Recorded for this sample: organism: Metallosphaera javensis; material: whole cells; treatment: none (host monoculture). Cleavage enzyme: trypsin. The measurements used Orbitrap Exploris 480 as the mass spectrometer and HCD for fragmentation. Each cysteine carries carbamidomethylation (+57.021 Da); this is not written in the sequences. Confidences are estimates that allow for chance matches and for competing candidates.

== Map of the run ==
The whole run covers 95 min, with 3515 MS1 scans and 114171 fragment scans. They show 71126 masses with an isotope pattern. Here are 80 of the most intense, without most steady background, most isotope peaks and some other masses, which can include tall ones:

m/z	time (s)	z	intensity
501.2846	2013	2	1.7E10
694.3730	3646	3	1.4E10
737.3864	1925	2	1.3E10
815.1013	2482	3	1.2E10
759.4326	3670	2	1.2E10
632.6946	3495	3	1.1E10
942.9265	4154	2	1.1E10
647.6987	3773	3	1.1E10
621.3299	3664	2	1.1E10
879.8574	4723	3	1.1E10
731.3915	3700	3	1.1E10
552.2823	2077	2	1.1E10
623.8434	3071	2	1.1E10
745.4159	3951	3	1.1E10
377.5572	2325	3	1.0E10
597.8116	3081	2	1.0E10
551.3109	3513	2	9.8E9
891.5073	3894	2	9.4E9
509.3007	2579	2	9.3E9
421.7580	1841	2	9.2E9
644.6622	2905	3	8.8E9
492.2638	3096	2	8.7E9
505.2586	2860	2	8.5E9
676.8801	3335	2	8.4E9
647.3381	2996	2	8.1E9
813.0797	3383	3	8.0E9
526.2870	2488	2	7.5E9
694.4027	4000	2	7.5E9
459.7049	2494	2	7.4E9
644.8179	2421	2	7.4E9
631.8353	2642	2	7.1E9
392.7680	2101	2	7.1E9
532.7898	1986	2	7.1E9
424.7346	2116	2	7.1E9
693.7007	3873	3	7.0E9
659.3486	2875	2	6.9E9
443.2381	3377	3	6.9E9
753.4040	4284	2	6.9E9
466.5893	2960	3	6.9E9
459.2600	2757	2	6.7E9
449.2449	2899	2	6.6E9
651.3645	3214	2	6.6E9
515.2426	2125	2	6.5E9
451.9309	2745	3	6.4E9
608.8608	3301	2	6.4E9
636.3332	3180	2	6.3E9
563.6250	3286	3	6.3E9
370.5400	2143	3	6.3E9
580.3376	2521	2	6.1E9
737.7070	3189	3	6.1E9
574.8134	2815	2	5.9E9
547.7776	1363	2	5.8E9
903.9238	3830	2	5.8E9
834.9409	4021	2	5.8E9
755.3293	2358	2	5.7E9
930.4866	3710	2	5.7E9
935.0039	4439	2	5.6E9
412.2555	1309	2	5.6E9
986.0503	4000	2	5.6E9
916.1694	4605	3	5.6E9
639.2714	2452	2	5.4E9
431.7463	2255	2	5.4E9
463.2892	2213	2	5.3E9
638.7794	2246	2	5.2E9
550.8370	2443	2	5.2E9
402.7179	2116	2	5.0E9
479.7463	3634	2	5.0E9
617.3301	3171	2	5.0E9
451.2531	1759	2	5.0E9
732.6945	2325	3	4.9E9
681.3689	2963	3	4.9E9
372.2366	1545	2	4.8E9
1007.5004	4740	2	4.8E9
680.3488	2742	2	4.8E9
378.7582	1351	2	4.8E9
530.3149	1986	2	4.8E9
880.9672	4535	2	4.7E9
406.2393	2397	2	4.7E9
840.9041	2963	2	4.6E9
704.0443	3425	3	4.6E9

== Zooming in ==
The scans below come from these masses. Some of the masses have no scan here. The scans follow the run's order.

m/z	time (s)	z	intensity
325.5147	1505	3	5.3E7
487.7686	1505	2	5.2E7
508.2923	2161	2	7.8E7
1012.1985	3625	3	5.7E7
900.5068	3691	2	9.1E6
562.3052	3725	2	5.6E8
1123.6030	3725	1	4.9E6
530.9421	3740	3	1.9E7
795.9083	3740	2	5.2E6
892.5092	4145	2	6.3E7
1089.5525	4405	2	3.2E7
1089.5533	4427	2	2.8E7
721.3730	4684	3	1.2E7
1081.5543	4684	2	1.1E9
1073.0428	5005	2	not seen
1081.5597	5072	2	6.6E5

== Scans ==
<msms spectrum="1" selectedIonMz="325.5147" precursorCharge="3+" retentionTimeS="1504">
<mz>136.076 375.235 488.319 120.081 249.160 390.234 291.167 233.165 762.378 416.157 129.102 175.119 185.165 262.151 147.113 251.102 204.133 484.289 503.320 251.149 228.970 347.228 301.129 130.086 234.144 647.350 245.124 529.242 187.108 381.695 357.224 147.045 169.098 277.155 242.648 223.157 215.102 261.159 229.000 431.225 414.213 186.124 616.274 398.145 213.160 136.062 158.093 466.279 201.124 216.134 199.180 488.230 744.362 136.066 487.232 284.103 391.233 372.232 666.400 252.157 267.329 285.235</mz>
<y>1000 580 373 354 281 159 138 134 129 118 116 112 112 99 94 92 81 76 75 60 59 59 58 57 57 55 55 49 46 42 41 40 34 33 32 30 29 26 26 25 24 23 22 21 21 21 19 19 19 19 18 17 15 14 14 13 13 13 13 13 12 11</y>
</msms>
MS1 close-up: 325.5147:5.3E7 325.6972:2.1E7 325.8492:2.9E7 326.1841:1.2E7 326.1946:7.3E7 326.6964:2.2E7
Proposed sequence: LVDYHLSK
Confidence: 0.99
Annotation:
m/z 147.113: y1
m/z 234.144: y2
m/z 347.228: y3
m/z 484.289: y4
m/z 242.648: y4 2+
m/z 647.350: y5
m/z 762.378: y6
m/z 381.695: y6 2+
m/z 431.225: y7 2+
m/z 213.160: b2
m/z 129.102: y1-H2O
m/z 130.086: y1-NH3
m/z 216.134: y2-H2O
m/z 466.279: y4-H2O
m/z 744.362: y6-H2O
m/z 185.165: a2
m/z 414.213: int. YHL
m/z 416.157: int. DYH
m/z 529.242: int. DYHL
m/z 136.076: immonium Y

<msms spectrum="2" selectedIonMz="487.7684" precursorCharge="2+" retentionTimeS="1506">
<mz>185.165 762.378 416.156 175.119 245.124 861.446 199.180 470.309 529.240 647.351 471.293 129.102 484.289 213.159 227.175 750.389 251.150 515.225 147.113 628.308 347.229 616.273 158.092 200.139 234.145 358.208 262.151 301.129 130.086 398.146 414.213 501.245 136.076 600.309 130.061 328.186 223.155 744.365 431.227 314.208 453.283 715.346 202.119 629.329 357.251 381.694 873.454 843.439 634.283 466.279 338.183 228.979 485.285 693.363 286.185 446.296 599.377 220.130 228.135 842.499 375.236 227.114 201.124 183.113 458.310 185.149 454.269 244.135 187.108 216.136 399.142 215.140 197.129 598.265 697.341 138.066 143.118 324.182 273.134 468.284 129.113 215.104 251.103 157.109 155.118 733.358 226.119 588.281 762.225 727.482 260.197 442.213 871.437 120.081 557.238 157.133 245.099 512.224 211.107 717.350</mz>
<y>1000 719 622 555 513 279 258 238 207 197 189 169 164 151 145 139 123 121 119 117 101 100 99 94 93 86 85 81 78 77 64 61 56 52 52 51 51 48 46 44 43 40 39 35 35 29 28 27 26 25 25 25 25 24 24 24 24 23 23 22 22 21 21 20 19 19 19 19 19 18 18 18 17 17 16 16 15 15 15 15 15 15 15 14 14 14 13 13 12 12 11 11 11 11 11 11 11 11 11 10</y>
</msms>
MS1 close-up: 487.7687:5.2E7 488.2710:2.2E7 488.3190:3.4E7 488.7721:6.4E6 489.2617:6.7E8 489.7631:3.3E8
The same neutral mass as scan 1, at another charge and at about the same time. Recurring here: that scan's y1, y2, y3, y4, y5, y6, y6 2+ and y7 2+.
Proposed sequence: LVDYHLSK
Confidence: 0.99
Annotation:
m/z 147.113: y1
m/z 234.145: y2
m/z 347.229: y3
m/z 484.289: y4
m/z 647.351: y5
m/z 324.182: y5 2+
m/z 762.378: y6
m/z 381.694: y6 2+
m/z 861.446: y7
m/z 431.227: y7 2+
m/z 213.159: b2
m/z 328.186: b3
m/z 628.308: b5
m/z 129.102: y1-H2O
m/z 130.086: y1-NH3
m/z 216.136: y2-H2O
m/z 466.279: y4-H2O
m/z 744.365: y6-H2O
m/z 843.439: y7-H2O
m/z 185.165: a2
m/z 338.183: int. HLS
m/z 414.213: int. YHL
m/z 416.156: int. DYH
m/z 501.245: int. YHLS
m/z 515.225: int. VDYH
m/z 529.240: int. DYHL
m/z 136.076: immonium Y

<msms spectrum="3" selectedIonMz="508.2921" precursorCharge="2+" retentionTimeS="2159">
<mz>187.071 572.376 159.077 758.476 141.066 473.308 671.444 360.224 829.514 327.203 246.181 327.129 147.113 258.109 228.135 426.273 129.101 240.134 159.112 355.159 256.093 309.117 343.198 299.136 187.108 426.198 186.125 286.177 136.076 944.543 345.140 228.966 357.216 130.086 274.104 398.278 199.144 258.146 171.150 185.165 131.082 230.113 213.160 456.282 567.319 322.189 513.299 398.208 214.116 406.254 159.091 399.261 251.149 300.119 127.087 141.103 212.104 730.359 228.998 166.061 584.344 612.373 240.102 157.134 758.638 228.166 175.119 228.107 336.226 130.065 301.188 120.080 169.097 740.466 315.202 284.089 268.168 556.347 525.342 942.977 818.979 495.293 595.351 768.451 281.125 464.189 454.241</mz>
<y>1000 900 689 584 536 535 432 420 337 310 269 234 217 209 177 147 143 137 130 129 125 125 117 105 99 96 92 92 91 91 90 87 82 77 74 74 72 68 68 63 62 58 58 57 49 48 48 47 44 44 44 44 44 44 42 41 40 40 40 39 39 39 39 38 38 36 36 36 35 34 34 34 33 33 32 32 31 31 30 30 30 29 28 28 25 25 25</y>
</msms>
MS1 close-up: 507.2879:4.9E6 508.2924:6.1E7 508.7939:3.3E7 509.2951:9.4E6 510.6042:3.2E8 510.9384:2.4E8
Proposed sequence: ADASVVLNVK
Confidence: 0.99
Annotation:
m/z 147.113: y1
m/z 246.181: y2
m/z 360.224: y3
m/z 473.308: y4
m/z 572.376: y5
m/z 671.444: y6
m/z 336.226: y6 2+
m/z 758.476: y7
m/z 829.514: y8
m/z 944.543: y9
m/z 187.071: b2
m/z 258.109: b3
m/z 345.140: b4
m/z 129.101: y1-H2O
m/z 130.086: y1-NH3
m/z 343.198: y3-NH3
m/z 456.282: y4-NH3
m/z 740.466: y7-H2O
m/z 406.254: y8-H2O 2+
m/z 327.129: b4-H2O
m/z 426.198: b5-H2O
m/z 159.077: a2
m/z 230.113: a3
m/z 159.112: int. SV-CO
m/z 169.097: int. SV-H2O
m/z 171.150: int. VV-CO
m/z 185.165: int. VL-CO
m/z 186.125: int. NV-CO
m/z 187.108: int. SV
m/z 199.144: int. VV
m/z 213.160: int. VL
m/z 214.116: int. NV
m/z 228.135: int. LN
m/z 240.134: int. ASV-H2O
m/z 256.093: int. DAS-H2O
m/z 258.146: int. ASV
m/z 268.168: int. SVV-H2O
m/z 274.104: int. DAS
m/z 286.177: int. SVV
m/z 327.203: int. VLN
m/z 357.216: int. ASVV
m/z 399.261: int. SVVL
m/z 426.273: int. VVLN

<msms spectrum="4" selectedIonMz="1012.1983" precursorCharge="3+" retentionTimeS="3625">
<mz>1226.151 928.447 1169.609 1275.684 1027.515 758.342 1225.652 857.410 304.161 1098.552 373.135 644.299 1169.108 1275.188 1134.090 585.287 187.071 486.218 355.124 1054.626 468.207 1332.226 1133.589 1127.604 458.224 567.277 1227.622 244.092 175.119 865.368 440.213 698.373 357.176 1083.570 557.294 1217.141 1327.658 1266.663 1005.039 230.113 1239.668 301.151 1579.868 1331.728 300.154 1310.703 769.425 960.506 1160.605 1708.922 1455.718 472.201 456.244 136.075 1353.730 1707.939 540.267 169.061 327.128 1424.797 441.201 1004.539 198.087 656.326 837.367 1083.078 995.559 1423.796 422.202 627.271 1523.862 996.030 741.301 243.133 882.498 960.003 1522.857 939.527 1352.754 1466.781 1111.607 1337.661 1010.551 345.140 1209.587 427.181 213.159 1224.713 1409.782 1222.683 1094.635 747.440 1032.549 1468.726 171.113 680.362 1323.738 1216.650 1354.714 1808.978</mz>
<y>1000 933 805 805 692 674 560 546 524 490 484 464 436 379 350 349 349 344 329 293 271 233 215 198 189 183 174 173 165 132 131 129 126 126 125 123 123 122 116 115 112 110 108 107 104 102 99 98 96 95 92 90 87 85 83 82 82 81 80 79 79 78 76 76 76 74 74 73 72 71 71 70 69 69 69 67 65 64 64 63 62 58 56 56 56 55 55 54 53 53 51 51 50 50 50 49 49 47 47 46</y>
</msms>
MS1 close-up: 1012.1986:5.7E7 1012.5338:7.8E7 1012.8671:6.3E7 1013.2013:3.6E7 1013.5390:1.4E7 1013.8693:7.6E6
Proposed sequence: EGGEIVIATTRPELLGATQAVAVNPQDER
Confidence: 0.99
Annotation:
m/z 175.119: y1
m/z 304.161: y2
m/z 644.299: y5
m/z 758.342: y6
m/z 857.410: y7
m/z 928.447: y8
m/z 1027.515: y9
m/z 1098.552: y10
m/z 1327.658: y12
m/z 1455.718: y14
m/z 1032.549: y19 2+
m/z 1083.078: y20 2+
m/z 1133.589: y21 2+
m/z 1169.108: y22 2+
m/z 1225.652: y23 2+
m/z 1275.188: y24 2+
m/z 1331.728: y25 2+
m/z 187.071: b2
m/z 244.092: b3
m/z 373.135: b4
m/z 486.218: b5
m/z 585.287: b6
m/z 698.373: b7
m/z 1127.604: b11
m/z 1466.781: b14
m/z 1579.868: b15
m/z 1707.939: b17
m/z 1808.978: b18
m/z 1004.539: b20 2+
m/z 627.271: y5-NH3
m/z 1209.587: y11-NH3
m/z 1160.605: y22-NH3 2+
m/z 1216.650: y23-H2O 2+
m/z 1217.141: y23-NH3 2+
m/z 1266.663: y24-NH3 2+
m/z 169.061: b2-H2O
m/z 355.124: b4-H2O
m/z 468.207: b5-H2O
m/z 567.277: b6-H2O
m/z 680.362: b7-H2O
m/z 960.506: b19-NH3 2+
m/z 996.030: b20-NH3 2+
m/z 345.140: a4
m/z 458.224: a5
m/z 557.294: a6
m/z 171.113: int. LG
m/z 213.159: int. IV
m/z 230.113: int. TQ
m/z 243.133: int. EI
m/z 300.154: int. GEI
m/z 301.151: int. ATQ
m/z 357.176: int. GGEI
m/z 1005.039: b20 2+ isotope
m/z 1083.570: y20 2+ isotope
m/z 1134.090: y21 2+ isotope
m/z 1169.609: y22 2+ isotope
m/z 1226.151: y23 2+ isotope
m/z 1275.684: y24 2+ isotope
m/z 1332.226: y25 2+ isotope

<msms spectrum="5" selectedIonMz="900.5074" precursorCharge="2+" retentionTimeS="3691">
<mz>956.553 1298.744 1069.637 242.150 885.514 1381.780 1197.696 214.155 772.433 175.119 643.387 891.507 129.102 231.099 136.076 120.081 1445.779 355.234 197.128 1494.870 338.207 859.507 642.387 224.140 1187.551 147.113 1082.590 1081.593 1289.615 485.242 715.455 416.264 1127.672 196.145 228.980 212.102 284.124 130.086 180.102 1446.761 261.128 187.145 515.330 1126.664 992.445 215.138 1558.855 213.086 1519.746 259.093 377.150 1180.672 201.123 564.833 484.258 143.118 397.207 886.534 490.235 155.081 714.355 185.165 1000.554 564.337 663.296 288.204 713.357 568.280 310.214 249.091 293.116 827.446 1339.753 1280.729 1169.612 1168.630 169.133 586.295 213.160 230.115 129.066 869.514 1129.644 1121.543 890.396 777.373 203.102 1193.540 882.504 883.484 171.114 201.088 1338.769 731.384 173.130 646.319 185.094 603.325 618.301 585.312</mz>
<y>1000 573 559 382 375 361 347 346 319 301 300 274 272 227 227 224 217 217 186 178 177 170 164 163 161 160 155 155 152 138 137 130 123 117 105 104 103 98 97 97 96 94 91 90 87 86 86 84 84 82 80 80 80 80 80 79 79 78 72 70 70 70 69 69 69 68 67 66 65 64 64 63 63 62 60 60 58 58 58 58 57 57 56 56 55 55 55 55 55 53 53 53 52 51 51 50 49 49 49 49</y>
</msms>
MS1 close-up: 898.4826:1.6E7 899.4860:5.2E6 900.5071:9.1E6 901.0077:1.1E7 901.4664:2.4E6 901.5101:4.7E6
Proposed sequence: QLIM[+15.9949]TQIALEQVQLR
Confidence: 0.99
Annotation:
m/z 175.119: y1
m/z 288.204: y2
m/z 416.264: y3
m/z 515.330: y4
m/z 643.387: y5
m/z 772.433: y6
m/z 885.514: y7
m/z 956.553: y8
m/z 1069.637: y9
m/z 1197.696: y10
m/z 1298.744: y11
m/z 1445.779: y12
m/z 1558.855: y13
m/z 242.150: b2
m/z 355.234: b3
m/z 1180.672: y10-NH3
m/z 1280.729: y11-H2O
m/z 1381.780: y12-CH4SO
m/z 1494.870: y13-CH4SO
m/z 224.140: b2-H2O
m/z 338.207: b3-NH3
m/z 484.258: b4-H2O
m/z 485.242: b4-NH3
m/z 585.312: b5-H2O
m/z 586.295: b5-NH3
m/z 714.355: b6-NH3
m/z 214.155: a2
m/z 891.507: prec-H2O 2+
m/z 212.102: int. TQ-H2O
m/z 230.115: int. TQ
m/z 249.091: int. M[+15.9949]T
m/z 261.128: int. IM[+15.9949]
m/z 377.150: int. M[+15.9949]TQ
m/z 490.235: int. IM[+15.9949]TQ

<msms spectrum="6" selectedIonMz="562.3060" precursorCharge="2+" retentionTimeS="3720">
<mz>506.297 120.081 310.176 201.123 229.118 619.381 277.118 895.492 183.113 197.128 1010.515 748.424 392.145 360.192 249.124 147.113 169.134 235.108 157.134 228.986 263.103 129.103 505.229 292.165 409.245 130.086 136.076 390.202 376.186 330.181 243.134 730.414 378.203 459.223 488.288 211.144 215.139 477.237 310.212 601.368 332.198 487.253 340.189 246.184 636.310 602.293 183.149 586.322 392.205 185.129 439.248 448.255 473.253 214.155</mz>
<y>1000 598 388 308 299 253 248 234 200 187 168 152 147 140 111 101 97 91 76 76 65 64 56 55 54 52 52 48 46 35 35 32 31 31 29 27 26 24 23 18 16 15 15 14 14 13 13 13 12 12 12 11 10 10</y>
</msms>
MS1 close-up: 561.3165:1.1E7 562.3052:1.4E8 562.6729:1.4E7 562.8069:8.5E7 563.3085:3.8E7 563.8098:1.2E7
Proposed sequence: LDFEIPVYK
Confidence: 0.99
Annotation:
m/z 147.113: y1
m/z 310.176: y2
m/z 409.245: y3
m/z 506.297: y4
m/z 619.381: y5
m/z 748.424: y6
m/z 895.492: y7
m/z 1010.515: y8
m/z 229.118: b2
m/z 376.186: b3
m/z 505.229: b4
m/z 129.103: y1-H2O
m/z 130.086: y1-NH3
m/z 292.165: y2-H2O
m/z 488.288: y4-H2O
m/z 730.414: y6-H2O
m/z 439.248: y7-H2O 2+
m/z 201.123: a2
m/z 477.237: a4
m/z 169.134: int. PV-CO
m/z 183.149: int. IP-CO
m/z 197.128: int. PV
m/z 211.144: int. IP
m/z 215.139: int. EI-CO
m/z 235.108: int. DF-CO
m/z 243.134: int. EI
m/z 249.124: int. FE-CO
m/z 263.103: int. DF
m/z 277.118: int. FE
m/z 310.212: int. IPV
m/z 340.189: int. EIP
m/z 360.192: int. PVY
m/z 390.202: int. FEI
m/z 392.145: int. DFE
m/z 487.253: int. FEIP
m/z 120.081: immonium F
m/z 136.076: immonium Y

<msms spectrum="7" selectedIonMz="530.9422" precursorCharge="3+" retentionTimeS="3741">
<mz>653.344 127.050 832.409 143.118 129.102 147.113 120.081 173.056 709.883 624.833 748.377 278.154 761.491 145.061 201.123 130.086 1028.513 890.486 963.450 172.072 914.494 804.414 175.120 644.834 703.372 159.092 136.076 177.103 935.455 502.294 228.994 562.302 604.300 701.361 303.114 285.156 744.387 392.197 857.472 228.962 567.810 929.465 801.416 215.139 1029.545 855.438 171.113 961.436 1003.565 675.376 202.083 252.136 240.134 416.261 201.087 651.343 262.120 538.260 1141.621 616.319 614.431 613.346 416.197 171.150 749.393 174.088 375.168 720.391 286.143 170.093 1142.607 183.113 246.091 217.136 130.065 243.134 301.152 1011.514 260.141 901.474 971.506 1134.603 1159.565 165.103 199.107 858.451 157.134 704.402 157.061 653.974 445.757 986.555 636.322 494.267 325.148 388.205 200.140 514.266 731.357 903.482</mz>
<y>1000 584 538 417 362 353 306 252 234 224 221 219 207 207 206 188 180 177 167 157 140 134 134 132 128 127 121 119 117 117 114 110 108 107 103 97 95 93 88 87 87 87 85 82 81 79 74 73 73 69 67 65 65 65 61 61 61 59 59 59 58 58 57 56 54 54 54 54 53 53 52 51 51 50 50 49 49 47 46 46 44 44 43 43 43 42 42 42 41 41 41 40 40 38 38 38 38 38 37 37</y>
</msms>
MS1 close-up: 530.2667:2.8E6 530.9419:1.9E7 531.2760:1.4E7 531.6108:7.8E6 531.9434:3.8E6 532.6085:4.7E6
Proposed sequence: GDLGNMLK[+14.0157]WGLNMK
Confidence: 0.90
Annotation:
m/z 147.113: y1
m/z 278.154: y2
m/z 392.197: y3
m/z 562.302: y5
m/z 748.377: y6
m/z 890.486: y7
m/z 445.757: y7 2+
m/z 1003.565: y8
m/z 502.294: y8 2+
m/z 1134.603: y9
m/z 567.810: y9 2+
m/z 624.833: y10 2+
m/z 653.344: y11 2+
m/z 709.883: y12 2+
m/z 173.056: b2
m/z 286.143: b3
m/z 129.102: y1-H2O
m/z 130.086: y1-NH3
m/z 260.141: y2-H2O
m/z 375.168: y3-NH3
m/z 731.357: y6-NH3
m/z 986.555: y8-NH3
m/z 616.319: y10-NH3 2+
m/z 644.834: y11-NH3 2+
m/z 701.361: y12-NH3 2+
m/z 325.148: b4-H2O
m/z 1011.514: b9-H2O
m/z 145.061: a2
m/z 285.156: int. LGN
m/z 303.114: int. GNM
m/z 416.197: int. LGNM
m/z 159.092: immonium W

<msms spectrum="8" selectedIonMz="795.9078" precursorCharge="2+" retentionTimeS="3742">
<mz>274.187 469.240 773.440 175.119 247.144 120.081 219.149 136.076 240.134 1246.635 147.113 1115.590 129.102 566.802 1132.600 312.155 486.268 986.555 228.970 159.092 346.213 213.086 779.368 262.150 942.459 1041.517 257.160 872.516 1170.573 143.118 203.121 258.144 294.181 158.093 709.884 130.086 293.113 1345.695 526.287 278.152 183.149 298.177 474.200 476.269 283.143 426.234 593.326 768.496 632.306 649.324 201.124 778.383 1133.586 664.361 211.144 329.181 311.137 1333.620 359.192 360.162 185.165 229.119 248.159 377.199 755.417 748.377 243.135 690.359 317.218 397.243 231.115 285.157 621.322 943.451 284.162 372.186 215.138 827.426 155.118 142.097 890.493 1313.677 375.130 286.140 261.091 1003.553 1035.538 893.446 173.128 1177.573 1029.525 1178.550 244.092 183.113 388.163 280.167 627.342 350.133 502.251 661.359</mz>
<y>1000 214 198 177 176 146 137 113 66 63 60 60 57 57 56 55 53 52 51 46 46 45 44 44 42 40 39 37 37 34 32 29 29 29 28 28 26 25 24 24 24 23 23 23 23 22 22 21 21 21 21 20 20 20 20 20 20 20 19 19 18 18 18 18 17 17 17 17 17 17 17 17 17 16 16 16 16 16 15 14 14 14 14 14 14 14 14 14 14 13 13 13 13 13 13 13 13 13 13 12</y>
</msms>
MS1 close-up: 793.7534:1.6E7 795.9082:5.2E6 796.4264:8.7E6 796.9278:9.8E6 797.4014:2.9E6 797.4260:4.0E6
Proposed sequence: GDLGNMLK[+14.0157]WGLNMK
Confidence: 0.40
Annotation:
m/z 147.113: y1
m/z 278.152: y2
m/z 748.377: y6
m/z 890.493: y7
m/z 709.884: y12 2+
m/z 286.140: b3
m/z 1029.525: b9
m/z 1313.677: b12
m/z 129.102: y1-H2O
m/z 130.086: y1-NH3
m/z 986.555: y8-NH3
m/z 258.144: a3
m/z 159.092: immonium W

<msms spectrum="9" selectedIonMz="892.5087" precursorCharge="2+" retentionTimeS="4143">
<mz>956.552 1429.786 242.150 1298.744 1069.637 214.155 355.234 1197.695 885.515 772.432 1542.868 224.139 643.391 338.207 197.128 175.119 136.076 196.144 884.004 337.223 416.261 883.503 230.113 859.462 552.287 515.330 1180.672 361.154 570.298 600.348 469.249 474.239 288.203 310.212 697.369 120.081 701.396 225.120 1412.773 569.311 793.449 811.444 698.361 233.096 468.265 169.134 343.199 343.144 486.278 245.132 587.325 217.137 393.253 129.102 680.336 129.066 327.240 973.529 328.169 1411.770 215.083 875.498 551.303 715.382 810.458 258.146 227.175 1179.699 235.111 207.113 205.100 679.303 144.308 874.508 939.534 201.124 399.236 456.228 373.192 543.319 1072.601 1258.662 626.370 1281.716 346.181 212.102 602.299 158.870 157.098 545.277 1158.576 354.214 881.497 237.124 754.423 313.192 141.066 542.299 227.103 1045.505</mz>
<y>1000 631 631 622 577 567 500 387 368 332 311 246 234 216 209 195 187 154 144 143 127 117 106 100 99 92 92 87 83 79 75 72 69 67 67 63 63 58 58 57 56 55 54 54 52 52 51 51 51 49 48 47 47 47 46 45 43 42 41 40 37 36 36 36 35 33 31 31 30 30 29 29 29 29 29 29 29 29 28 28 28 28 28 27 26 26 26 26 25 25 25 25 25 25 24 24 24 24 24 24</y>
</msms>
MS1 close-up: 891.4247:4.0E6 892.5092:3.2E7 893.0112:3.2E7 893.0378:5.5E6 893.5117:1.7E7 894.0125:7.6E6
Against scan 5, the neutral mass is about 16.00 Da lighter. Shared peaks include scan 5's y4, y5, y6, y7, y8, y9, y10 and y11. Moved by the same mass: scan 5's y12 to 1429.786, y13 to 1542.868.
Proposed sequence: QLIMTQIALEQVQLR
Confidence: 0.99
Annotation:
m/z 175.119: y1
m/z 288.203: y2
m/z 416.261: y3
m/z 515.330: y4
m/z 643.391: y5
m/z 772.432: y6
m/z 885.515: y7
m/z 956.552: y8
m/z 1069.637: y9
m/z 1197.695: y10
m/z 1298.744: y11
m/z 1429.786: y12
m/z 1542.868: y13
m/z 242.150: b2
m/z 355.234: b3
m/z 486.278: b4
m/z 587.325: b5
m/z 715.382: b6
m/z 399.236: y3-NH3
m/z 754.423: y6-H2O
m/z 939.534: y8-NH3
m/z 1180.672: y10-NH3
m/z 1281.716: y11-NH3
m/z 1411.770: y12-H2O
m/z 224.139: b2-H2O
m/z 225.120: b2-NH3
m/z 337.223: b3-H2O
m/z 338.207: b3-NH3
m/z 468.265: b4-H2O
m/z 469.249: b4-NH3
m/z 569.311: b5-H2O
m/z 570.298: b5-NH3
m/z 697.369: b6-H2O
m/z 698.361: b6-NH3
m/z 810.458: b7-H2O
m/z 811.444: b7-NH3
m/z 881.497: b8-H2O
m/z 214.155: a2
m/z 327.240: a3
m/z 883.503: prec-H2O 2+
m/z 884.004: prec-NH3 2+
m/z 205.100: int. MT-CO
m/z 212.102: int. TQ-H2O
m/z 215.083: int. MT-H2O
m/z 217.137: int. IM-CO
m/z 227.175: int. LI
m/z 230.113: int. TQ
m/z 233.096: int. MT
m/z 245.132: int. IM
m/z 328.169: int. IMT-H2O
m/z 343.144: int. MTQ-H2O
m/z 343.199: int. TQI
m/z 346.181: int. IMT
m/z 361.154: int. MTQ
m/z 474.239: int. IMTQ
m/z 1412.773: y12-H2O isotope
Apparently also in the isolation window: VGTYYGCQMLRPEQIMGFESAYKPHSLEDLVSATGATPVR (5+, m/z 892.64): b2 157.098, b3 258.146, y6 600.348, y7 701.396, y9 859.462

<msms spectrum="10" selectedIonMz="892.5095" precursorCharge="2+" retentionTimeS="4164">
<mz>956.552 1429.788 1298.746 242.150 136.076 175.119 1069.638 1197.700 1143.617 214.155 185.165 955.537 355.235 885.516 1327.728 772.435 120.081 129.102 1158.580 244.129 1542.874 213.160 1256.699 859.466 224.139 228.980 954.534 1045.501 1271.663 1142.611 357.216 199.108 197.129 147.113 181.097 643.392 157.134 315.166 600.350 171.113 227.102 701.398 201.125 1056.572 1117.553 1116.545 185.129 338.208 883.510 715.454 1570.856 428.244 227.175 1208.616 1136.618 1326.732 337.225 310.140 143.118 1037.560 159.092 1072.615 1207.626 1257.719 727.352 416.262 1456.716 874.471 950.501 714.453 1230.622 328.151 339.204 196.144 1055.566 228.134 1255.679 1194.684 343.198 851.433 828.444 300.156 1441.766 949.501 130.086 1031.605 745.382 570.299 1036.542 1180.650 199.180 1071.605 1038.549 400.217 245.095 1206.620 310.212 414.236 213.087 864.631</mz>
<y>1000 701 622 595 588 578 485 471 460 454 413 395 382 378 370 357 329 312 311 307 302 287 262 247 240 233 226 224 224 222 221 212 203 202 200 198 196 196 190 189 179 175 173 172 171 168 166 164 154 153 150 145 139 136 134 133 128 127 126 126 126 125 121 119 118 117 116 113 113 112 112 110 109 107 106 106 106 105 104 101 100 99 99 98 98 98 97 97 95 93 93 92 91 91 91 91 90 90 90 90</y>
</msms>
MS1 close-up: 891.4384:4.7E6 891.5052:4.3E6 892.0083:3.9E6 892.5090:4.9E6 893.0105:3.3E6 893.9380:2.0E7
The same precursor as scan 9 and at about the same time. The peaks in common include that scan's y6, y7, y8, y9, y10, y11, y12 and y13.
Proposed sequence: QLIMTQIALEQVQLR
Confidence: 0.99
Annotation:
m/z 175.119: y1
m/z 416.262: y3
m/z 643.392: y5
m/z 772.435: y6
m/z 885.516: y7
m/z 956.552: y8
m/z 1069.638: y9
m/z 1197.700: y10
m/z 1298.746: y11
m/z 1429.788: y12
m/z 1542.874: y13
m/z 242.150: b2
m/z 355.235: b3
m/z 224.139: b2-H2O
m/z 337.225: b3-H2O
m/z 338.208: b3-NH3
m/z 570.299: b5-NH3
m/z 214.155: a2
m/z 883.510: prec-H2O 2+
m/z 343.198: int. TQI
m/z 414.236: int. TQIA

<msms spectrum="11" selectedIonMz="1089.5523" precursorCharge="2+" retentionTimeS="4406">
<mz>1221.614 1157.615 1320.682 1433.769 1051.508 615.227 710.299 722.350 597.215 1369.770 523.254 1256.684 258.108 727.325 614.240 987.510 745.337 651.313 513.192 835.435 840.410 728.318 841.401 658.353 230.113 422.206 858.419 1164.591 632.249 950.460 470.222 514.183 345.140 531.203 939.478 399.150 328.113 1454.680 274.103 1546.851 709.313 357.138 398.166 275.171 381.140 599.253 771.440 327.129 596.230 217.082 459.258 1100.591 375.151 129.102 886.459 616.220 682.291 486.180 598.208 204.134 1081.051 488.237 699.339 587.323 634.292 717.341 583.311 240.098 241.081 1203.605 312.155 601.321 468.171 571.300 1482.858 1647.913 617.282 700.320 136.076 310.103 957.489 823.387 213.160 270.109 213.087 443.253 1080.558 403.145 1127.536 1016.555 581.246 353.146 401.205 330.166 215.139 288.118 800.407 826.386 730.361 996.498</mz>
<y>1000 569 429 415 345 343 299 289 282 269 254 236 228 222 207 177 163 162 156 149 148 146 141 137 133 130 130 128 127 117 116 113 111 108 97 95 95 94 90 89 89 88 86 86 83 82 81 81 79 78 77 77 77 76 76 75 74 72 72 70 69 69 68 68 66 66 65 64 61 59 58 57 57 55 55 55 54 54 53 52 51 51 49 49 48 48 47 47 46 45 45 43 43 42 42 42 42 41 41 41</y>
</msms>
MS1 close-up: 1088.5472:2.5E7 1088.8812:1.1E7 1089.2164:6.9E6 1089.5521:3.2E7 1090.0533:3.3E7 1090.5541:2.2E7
Proposed sequence: QESADTILVGITDIAQTM[+15.9949]AGK
Confidence: 0.99
Annotation:
m/z 204.134: y2
m/z 275.171: y3
m/z 422.206: y4
m/z 523.254: y5
m/z 651.313: y6
m/z 722.350: y7
m/z 835.435: y8
m/z 950.460: y9
m/z 1051.508: y10
m/z 1164.591: y11
m/z 1221.614: y12
m/z 1320.682: y13
m/z 1433.769: y14
m/z 1546.851: y15
m/z 258.108: b2
m/z 345.140: b3
m/z 531.203: b5
m/z 632.249: b6
m/z 745.337: b7
m/z 858.419: b8
m/z 957.489: b9
m/z 129.102: y1-H2O
m/z 459.258: y5-CH4SO
m/z 634.292: y6-NH3
m/z 658.353: y7-CH4SO
m/z 771.440: y8-CH4SO
m/z 886.459: y9-CH4SO
m/z 987.510: y10-CH4SO
m/z 1100.591: y11-CH4SO
m/z 1157.615: y12-CH4SO
m/z 1203.605: y12-H2O
m/z 1256.684: y13-CH4SO
m/z 1369.770: y14-CH4SO
m/z 1482.858: y15-CH4SO
m/z 240.098: b2-H2O
m/z 241.081: b2-NH3
m/z 327.129: b3-H2O
m/z 328.113: b3-NH3
m/z 398.166: b4-H2O
m/z 399.150: b4-NH3
m/z 513.192: b5-H2O
m/z 614.240: b6-H2O
m/z 615.227: b6-NH3
m/z 727.325: b7-H2O
m/z 840.410: b8-H2O
m/z 841.401: b8-NH3
m/z 939.478: b9-H2O
m/z 996.498: b10-H2O
m/z 230.113: a2
m/z 717.341: a7
m/z 213.160: int. LV
m/z 215.139: int. TI
m/z 217.082: int. ES
m/z 270.109: int. ESA-H2O
m/z 274.103: int. SAD
m/z 288.118: int. ESA
m/z 312.155: int. DTI-H2O
m/z 330.166: int. DTI
m/z 375.151: int. SADT
m/z 401.205: int. ADTI
m/z 403.145: int. ESAD
m/z 443.253: int. DTIL

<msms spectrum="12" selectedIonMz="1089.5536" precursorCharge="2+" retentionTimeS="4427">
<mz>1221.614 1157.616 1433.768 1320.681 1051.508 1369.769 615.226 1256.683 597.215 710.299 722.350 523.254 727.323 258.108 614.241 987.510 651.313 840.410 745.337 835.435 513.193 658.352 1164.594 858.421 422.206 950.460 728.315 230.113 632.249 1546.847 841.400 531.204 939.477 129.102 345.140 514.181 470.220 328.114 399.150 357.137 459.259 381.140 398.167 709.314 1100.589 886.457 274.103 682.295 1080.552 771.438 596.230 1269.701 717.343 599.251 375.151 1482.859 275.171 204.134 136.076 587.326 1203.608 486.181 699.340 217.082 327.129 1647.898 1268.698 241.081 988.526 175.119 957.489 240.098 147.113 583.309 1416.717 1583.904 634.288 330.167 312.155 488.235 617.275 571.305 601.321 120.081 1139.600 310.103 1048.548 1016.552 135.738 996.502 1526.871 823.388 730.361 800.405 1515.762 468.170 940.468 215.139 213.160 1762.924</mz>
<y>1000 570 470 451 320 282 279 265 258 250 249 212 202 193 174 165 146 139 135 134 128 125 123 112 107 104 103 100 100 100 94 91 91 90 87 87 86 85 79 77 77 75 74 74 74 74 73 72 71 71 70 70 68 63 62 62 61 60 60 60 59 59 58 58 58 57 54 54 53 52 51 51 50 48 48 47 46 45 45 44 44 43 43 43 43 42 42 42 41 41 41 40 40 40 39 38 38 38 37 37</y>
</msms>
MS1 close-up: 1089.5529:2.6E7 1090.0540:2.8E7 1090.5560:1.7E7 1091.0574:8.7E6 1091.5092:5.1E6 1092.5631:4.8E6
Same precursor as scan 11 and at about the same time. The peaks in common include that scan's y8, y9, y10, y11, y12, y13, y14 and y15.
Proposed sequence: QESADTILVGITDIAQTM[+15.9949]AGK
Confidence: 0.99
Annotation:
m/z 147.113: y1
m/z 204.134: y2
m/z 275.171: y3
m/z 422.206: y4
m/z 523.254: y5
m/z 651.313: y6
m/z 722.350: y7
m/z 835.435: y8
m/z 950.460: y9
m/z 1051.508: y10
m/z 1164.594: y11
m/z 1221.614: y12
m/z 1320.681: y13
m/z 1433.768: y14
m/z 1546.847: y15
m/z 1647.898: y16
m/z 1762.924: y17
m/z 258.108: b2
m/z 345.140: b3
m/z 531.204: b5
m/z 632.249: b6
m/z 745.337: b7
m/z 858.421: b8
m/z 957.489: b9
m/z 129.102: y1-H2O
m/z 459.259: y5-CH4SO
m/z 634.288: y6-NH3
m/z 658.352: y7-CH4SO
m/z 771.438: y8-CH4SO
m/z 886.457: y9-CH4SO
m/z 987.510: y10-CH4SO
m/z 1100.589: y11-CH4SO
m/z 1157.616: y12-CH4SO
m/z 1203.608: y12-H2O
m/z 1256.683: y13-CH4SO
m/z 1369.769: y14-CH4SO
m/z 1482.859: y15-CH4SO
m/z 1583.904: y16-CH4SO
m/z 240.098: b2-H2O
m/z 241.081: b2-NH3
m/z 327.129: b3-H2O
m/z 328.114: b3-NH3
m/z 398.167: b4-H2O
m/z 399.150: b4-NH3
m/z 513.193: b5-H2O
m/z 514.181: b5-NH3
m/z 614.241: b6-H2O
m/z 615.226: b6-NH3
m/z 727.323: b7-H2O
m/z 728.315: b7-NH3
m/z 840.410: b8-H2O
m/z 841.400: b8-NH3
m/z 939.477: b9-H2O
m/z 940.468: b9-NH3
m/z 996.502: b10-H2O
m/z 230.113: a2
m/z 717.343: a7
m/z 1080.552: prec-H2O 2+
m/z 213.160: int. LV
m/z 215.139: int. TI
m/z 217.082: int. ES
m/z 274.103: int. SAD
m/z 312.155: int. DTI-H2O
m/z 330.167: int. DTI
m/z 375.151: int. SADT

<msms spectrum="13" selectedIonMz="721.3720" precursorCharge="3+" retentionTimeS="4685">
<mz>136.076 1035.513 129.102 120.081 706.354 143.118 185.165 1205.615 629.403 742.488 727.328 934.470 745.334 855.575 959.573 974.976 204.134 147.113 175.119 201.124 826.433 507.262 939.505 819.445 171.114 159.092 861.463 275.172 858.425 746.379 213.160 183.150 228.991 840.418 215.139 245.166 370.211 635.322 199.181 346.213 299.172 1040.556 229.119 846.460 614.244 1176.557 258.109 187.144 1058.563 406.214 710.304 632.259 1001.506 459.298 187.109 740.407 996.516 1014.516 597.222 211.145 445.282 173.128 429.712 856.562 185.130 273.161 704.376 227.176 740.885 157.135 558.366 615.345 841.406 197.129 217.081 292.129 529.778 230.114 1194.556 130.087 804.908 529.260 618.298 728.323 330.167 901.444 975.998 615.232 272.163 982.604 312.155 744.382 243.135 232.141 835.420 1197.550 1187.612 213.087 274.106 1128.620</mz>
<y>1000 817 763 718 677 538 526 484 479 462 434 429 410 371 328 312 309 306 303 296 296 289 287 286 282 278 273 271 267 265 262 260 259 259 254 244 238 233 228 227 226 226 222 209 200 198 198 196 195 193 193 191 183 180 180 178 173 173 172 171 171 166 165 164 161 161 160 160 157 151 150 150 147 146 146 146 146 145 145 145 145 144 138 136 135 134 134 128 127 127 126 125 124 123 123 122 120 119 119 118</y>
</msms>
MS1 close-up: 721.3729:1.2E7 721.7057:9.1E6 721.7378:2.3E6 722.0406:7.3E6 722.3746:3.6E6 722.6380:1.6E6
Relative to scan 11, the neutral mass is about 16.00 Da lighter. Shared peaks include scan 11's b2, b6, b7, b8, y2 and y3. Shifted by that mass: that scan's y4 to 406.214, y5 to 507.262, y6 to 635.322, y7 to 706.354, y8 to 819.445.
Proposed sequence: QESADTILVGITDIAQTMAGK
Confidence: 0.99
Annotation:
m/z 147.113: y1
m/z 204.134: y2
m/z 275.172: y3
m/z 406.214: y4
m/z 507.262: y5
m/z 635.322: y6
m/z 706.354: y7
m/z 819.445: y8
m/z 934.470: y9
m/z 1035.513: y10
m/z 1205.615: y12
m/z 258.109: b2
m/z 632.259: b6
m/z 745.334: b7
m/z 858.425: b8
m/z 1014.516: b10
m/z 129.102: y1-H2O
m/z 130.087: y1-NH3
m/z 187.109: y2-NH3
m/z 618.298: y6-NH3
m/z 1187.612: y12-H2O
m/z 614.244: b6-H2O
m/z 615.232: b6-NH3
m/z 727.328: b7-H2O
m/z 728.323: b7-NH3
m/z 840.418: b8-H2O
m/z 841.406: b8-NH3
m/z 996.516: b10-H2O
m/z 230.114: a2
m/z 272.163: int. GIT
m/z 274.106: int. SAD
m/z 312.155: int. DTI-H2O
m/z 330.167: int. DTI

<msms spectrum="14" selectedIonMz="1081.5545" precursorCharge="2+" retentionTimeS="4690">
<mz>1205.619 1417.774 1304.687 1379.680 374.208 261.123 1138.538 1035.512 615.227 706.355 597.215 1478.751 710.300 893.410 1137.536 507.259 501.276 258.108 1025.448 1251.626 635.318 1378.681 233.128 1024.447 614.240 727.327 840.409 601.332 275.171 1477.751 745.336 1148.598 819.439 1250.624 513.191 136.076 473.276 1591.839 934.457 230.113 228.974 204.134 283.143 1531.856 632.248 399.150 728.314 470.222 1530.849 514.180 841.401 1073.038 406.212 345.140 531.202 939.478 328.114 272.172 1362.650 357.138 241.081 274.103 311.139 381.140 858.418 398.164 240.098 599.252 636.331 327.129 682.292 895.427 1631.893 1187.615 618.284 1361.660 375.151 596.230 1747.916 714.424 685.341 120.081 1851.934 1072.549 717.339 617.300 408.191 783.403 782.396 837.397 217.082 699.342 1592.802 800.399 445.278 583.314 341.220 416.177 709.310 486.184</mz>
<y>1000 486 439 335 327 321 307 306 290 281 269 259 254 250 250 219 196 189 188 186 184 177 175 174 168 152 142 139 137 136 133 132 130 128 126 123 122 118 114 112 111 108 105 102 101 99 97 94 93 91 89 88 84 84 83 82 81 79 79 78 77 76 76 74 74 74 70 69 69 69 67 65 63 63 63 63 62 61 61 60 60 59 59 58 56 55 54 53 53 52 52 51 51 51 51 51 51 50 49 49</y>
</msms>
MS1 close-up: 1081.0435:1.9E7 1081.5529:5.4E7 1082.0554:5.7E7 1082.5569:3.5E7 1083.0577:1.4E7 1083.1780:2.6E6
The same neutral mass as scan 13, in a different charge state and at about the same time. Shared peaks include scan 13's y4, y5, y6, y7, y8, y9, y10 and y12.
Proposed sequence: QESADTILVGITDIAQTMAGK
Confidence: 0.99
Annotation:
m/z 204.134: y2
m/z 275.171: y3
m/z 406.212: y4
m/z 507.259: y5
m/z 635.318: y6
m/z 706.355: y7
m/z 819.439: y8
m/z 934.457: y9
m/z 1035.512: y10
m/z 1148.598: y11
m/z 1205.619: y12
m/z 1304.687: y13
m/z 1417.774: y14
m/z 1530.849: y15
m/z 1631.893: y16
m/z 258.108: b2
m/z 345.140: b3
m/z 416.177: b4
m/z 531.202: b5
m/z 632.248: b6
m/z 745.336: b7
m/z 858.418: b8
m/z 1187.615: y12-H2O
m/z 240.098: b2-H2O
m/z 241.081: b2-NH3
m/z 327.129: b3-H2O
m/z 328.114: b3-NH3
m/z 398.164: b4-H2O
m/z 399.150: b4-NH3
m/z 513.191: b5-H2O
m/z 514.180: b5-NH3
m/z 614.240: b6-H2O
m/z 615.227: b6-NH3
m/z 727.327: b7-H2O
m/z 728.314: b7-NH3
m/z 840.409: b8-H2O
m/z 939.478: b9-H2O
m/z 230.113: a2
m/z 717.339: a7
m/z 1072.549: prec-H2O 2+
m/z 1073.038: prec-NH3 2+
m/z 217.082: int. ES
m/z 274.103: int. SAD
m/z 375.151: int. SADT
m/z 1531.856: y15 isotope
Apparently also in the isolation window: YFPYLVQILMGGYDTQPR (2+, m/z 1081.04): y2 272.172, b2 311.139, b3 408.191, y4 501.276, b6 783.403, y8 893.410, y9 1024.447, y10 1137.536, y11 1250.624, y12 1378.681, y13 1477.751

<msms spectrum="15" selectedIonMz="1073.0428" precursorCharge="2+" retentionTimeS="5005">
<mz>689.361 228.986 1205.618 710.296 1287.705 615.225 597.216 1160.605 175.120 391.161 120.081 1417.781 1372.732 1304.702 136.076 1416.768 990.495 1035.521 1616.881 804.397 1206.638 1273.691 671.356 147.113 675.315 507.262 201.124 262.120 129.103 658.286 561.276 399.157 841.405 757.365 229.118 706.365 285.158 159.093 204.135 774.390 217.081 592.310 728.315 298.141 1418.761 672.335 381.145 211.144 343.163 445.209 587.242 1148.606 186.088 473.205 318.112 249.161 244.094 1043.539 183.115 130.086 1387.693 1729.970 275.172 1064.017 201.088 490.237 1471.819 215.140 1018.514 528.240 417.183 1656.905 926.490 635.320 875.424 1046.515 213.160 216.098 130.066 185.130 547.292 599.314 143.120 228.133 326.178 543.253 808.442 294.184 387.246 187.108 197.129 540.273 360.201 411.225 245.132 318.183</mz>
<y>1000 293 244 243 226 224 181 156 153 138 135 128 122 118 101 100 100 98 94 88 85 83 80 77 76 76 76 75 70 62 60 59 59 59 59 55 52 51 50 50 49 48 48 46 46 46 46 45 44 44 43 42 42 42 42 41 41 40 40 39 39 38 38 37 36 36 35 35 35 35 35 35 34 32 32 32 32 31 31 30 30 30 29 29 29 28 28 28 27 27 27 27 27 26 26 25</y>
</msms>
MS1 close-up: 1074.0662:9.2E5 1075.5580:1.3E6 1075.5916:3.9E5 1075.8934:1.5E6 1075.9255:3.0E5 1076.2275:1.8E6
Relative to scan 13, this peptide measures about 17.02 Da lighter. The peaks in common include scan 13's y1, y2, y3, y5, y6, y7, y10 and y12. Moved by the same mass: that scan's b6 to 615.225, b7 to 728.315, b8 to 841.405.
Proposed sequence: [-17.0265]-QESADTILVGITDIAQTMAGK
Confidence: 0.99
Annotation:
m/z 147.113: y1
m/z 204.135: y2
m/z 275.172: y3
m/z 507.262: y5
m/z 635.320: y6
m/z 706.365: y7
m/z 1035.521: y10
m/z 1148.606: y11
m/z 1205.618: y12
m/z 1304.702: y13
m/z 1417.781: y14
m/z 399.157: b4
m/z 615.225: b6
m/z 728.315: b7
m/z 841.405: b8
m/z 129.103: y1-H2O
m/z 130.086: y1-NH3
m/z 187.108: y2-NH3
m/z 490.237: y5-NH3
m/z 381.145: b4-H2O
m/z 597.216: b6-H2O
m/z 710.296: b7-H2O
Apparently also in the isolation window: FNEVNAVVLGISVDPPFSNK (2+, m/z 1073.56): b2 262.120, b3 391.161, y5 592.310, b6 675.315, y6 689.361, y7 804.397, y9 990.495, y11 1160.605, y12 1273.691, y14 1471.819, y16 1656.905

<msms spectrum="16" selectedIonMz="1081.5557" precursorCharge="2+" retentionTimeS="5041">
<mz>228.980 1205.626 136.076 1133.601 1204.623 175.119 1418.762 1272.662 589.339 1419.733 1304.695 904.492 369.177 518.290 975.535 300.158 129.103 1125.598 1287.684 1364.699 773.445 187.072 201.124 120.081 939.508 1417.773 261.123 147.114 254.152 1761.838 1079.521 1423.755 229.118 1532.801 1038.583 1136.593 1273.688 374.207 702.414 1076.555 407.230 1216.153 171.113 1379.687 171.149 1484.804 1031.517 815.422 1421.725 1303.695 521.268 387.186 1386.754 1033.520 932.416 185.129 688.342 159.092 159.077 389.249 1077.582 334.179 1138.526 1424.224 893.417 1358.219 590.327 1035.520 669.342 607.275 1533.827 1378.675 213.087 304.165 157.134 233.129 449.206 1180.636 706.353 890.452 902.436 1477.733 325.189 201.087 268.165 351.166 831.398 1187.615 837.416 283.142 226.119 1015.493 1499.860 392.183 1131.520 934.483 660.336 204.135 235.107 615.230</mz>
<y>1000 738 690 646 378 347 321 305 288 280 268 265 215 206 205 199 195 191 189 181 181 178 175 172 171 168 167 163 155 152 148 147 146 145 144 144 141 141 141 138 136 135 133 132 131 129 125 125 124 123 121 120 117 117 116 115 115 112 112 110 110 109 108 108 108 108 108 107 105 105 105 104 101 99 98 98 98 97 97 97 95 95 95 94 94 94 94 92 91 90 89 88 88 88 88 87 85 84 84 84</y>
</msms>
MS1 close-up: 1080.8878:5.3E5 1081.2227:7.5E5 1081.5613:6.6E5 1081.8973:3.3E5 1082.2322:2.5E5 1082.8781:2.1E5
The same precursor as scan 14, but 6 min later. Shared peaks include scan 14's y2, y7, y10, y12, y13 and y14.
Proposed sequence: QESADTILVGITDIAQTMAGK
Confidence: 0.90
Annotation:
m/z 147.114: y1
m/z 204.135: y2
m/z 706.353: y7
m/z 934.483: y9
m/z 1035.520: y10
m/z 1205.626: y12
m/z 1304.695: y13
m/z 1417.773: y14
m/z 129.103: y1-H2O
m/z 688.342: y7-H2O
m/z 1187.615: y12-H2O
m/z 1287.684: y13-NH3
m/z 615.230: b6-NH3

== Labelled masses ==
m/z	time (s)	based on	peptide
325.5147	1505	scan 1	LVDYHLSK
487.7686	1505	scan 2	LVDYHLSK
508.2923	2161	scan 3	ADASVVLNVK
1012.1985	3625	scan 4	EGGEIVIATTRPELLGATQAVAVNPQDER
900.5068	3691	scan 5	QLIM[+15.9949]TQIALEQVQLR
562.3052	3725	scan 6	LDFEIPVYK
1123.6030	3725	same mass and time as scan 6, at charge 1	LDFEIPVYK
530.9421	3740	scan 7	GDLGNMLK[+14.0157]WGLNMK
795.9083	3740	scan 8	GDLGNMLK[+14.0157]WGLNMK (only a guess)
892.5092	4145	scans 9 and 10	QLIMTQIALEQVQLR
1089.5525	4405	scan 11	QESADTILVGITDIAQTM[+15.9949]AGK
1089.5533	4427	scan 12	QESADTILVGITDIAQTM[+15.9949]AGK
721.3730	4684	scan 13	QESADTILVGITDIAQTMAGK
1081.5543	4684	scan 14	QESADTILVGITDIAQTMAGK
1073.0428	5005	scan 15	[-17.0265]-QESADTILVGITDIAQTMAGK
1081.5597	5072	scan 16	QESADTILVGITDIAQTMAGK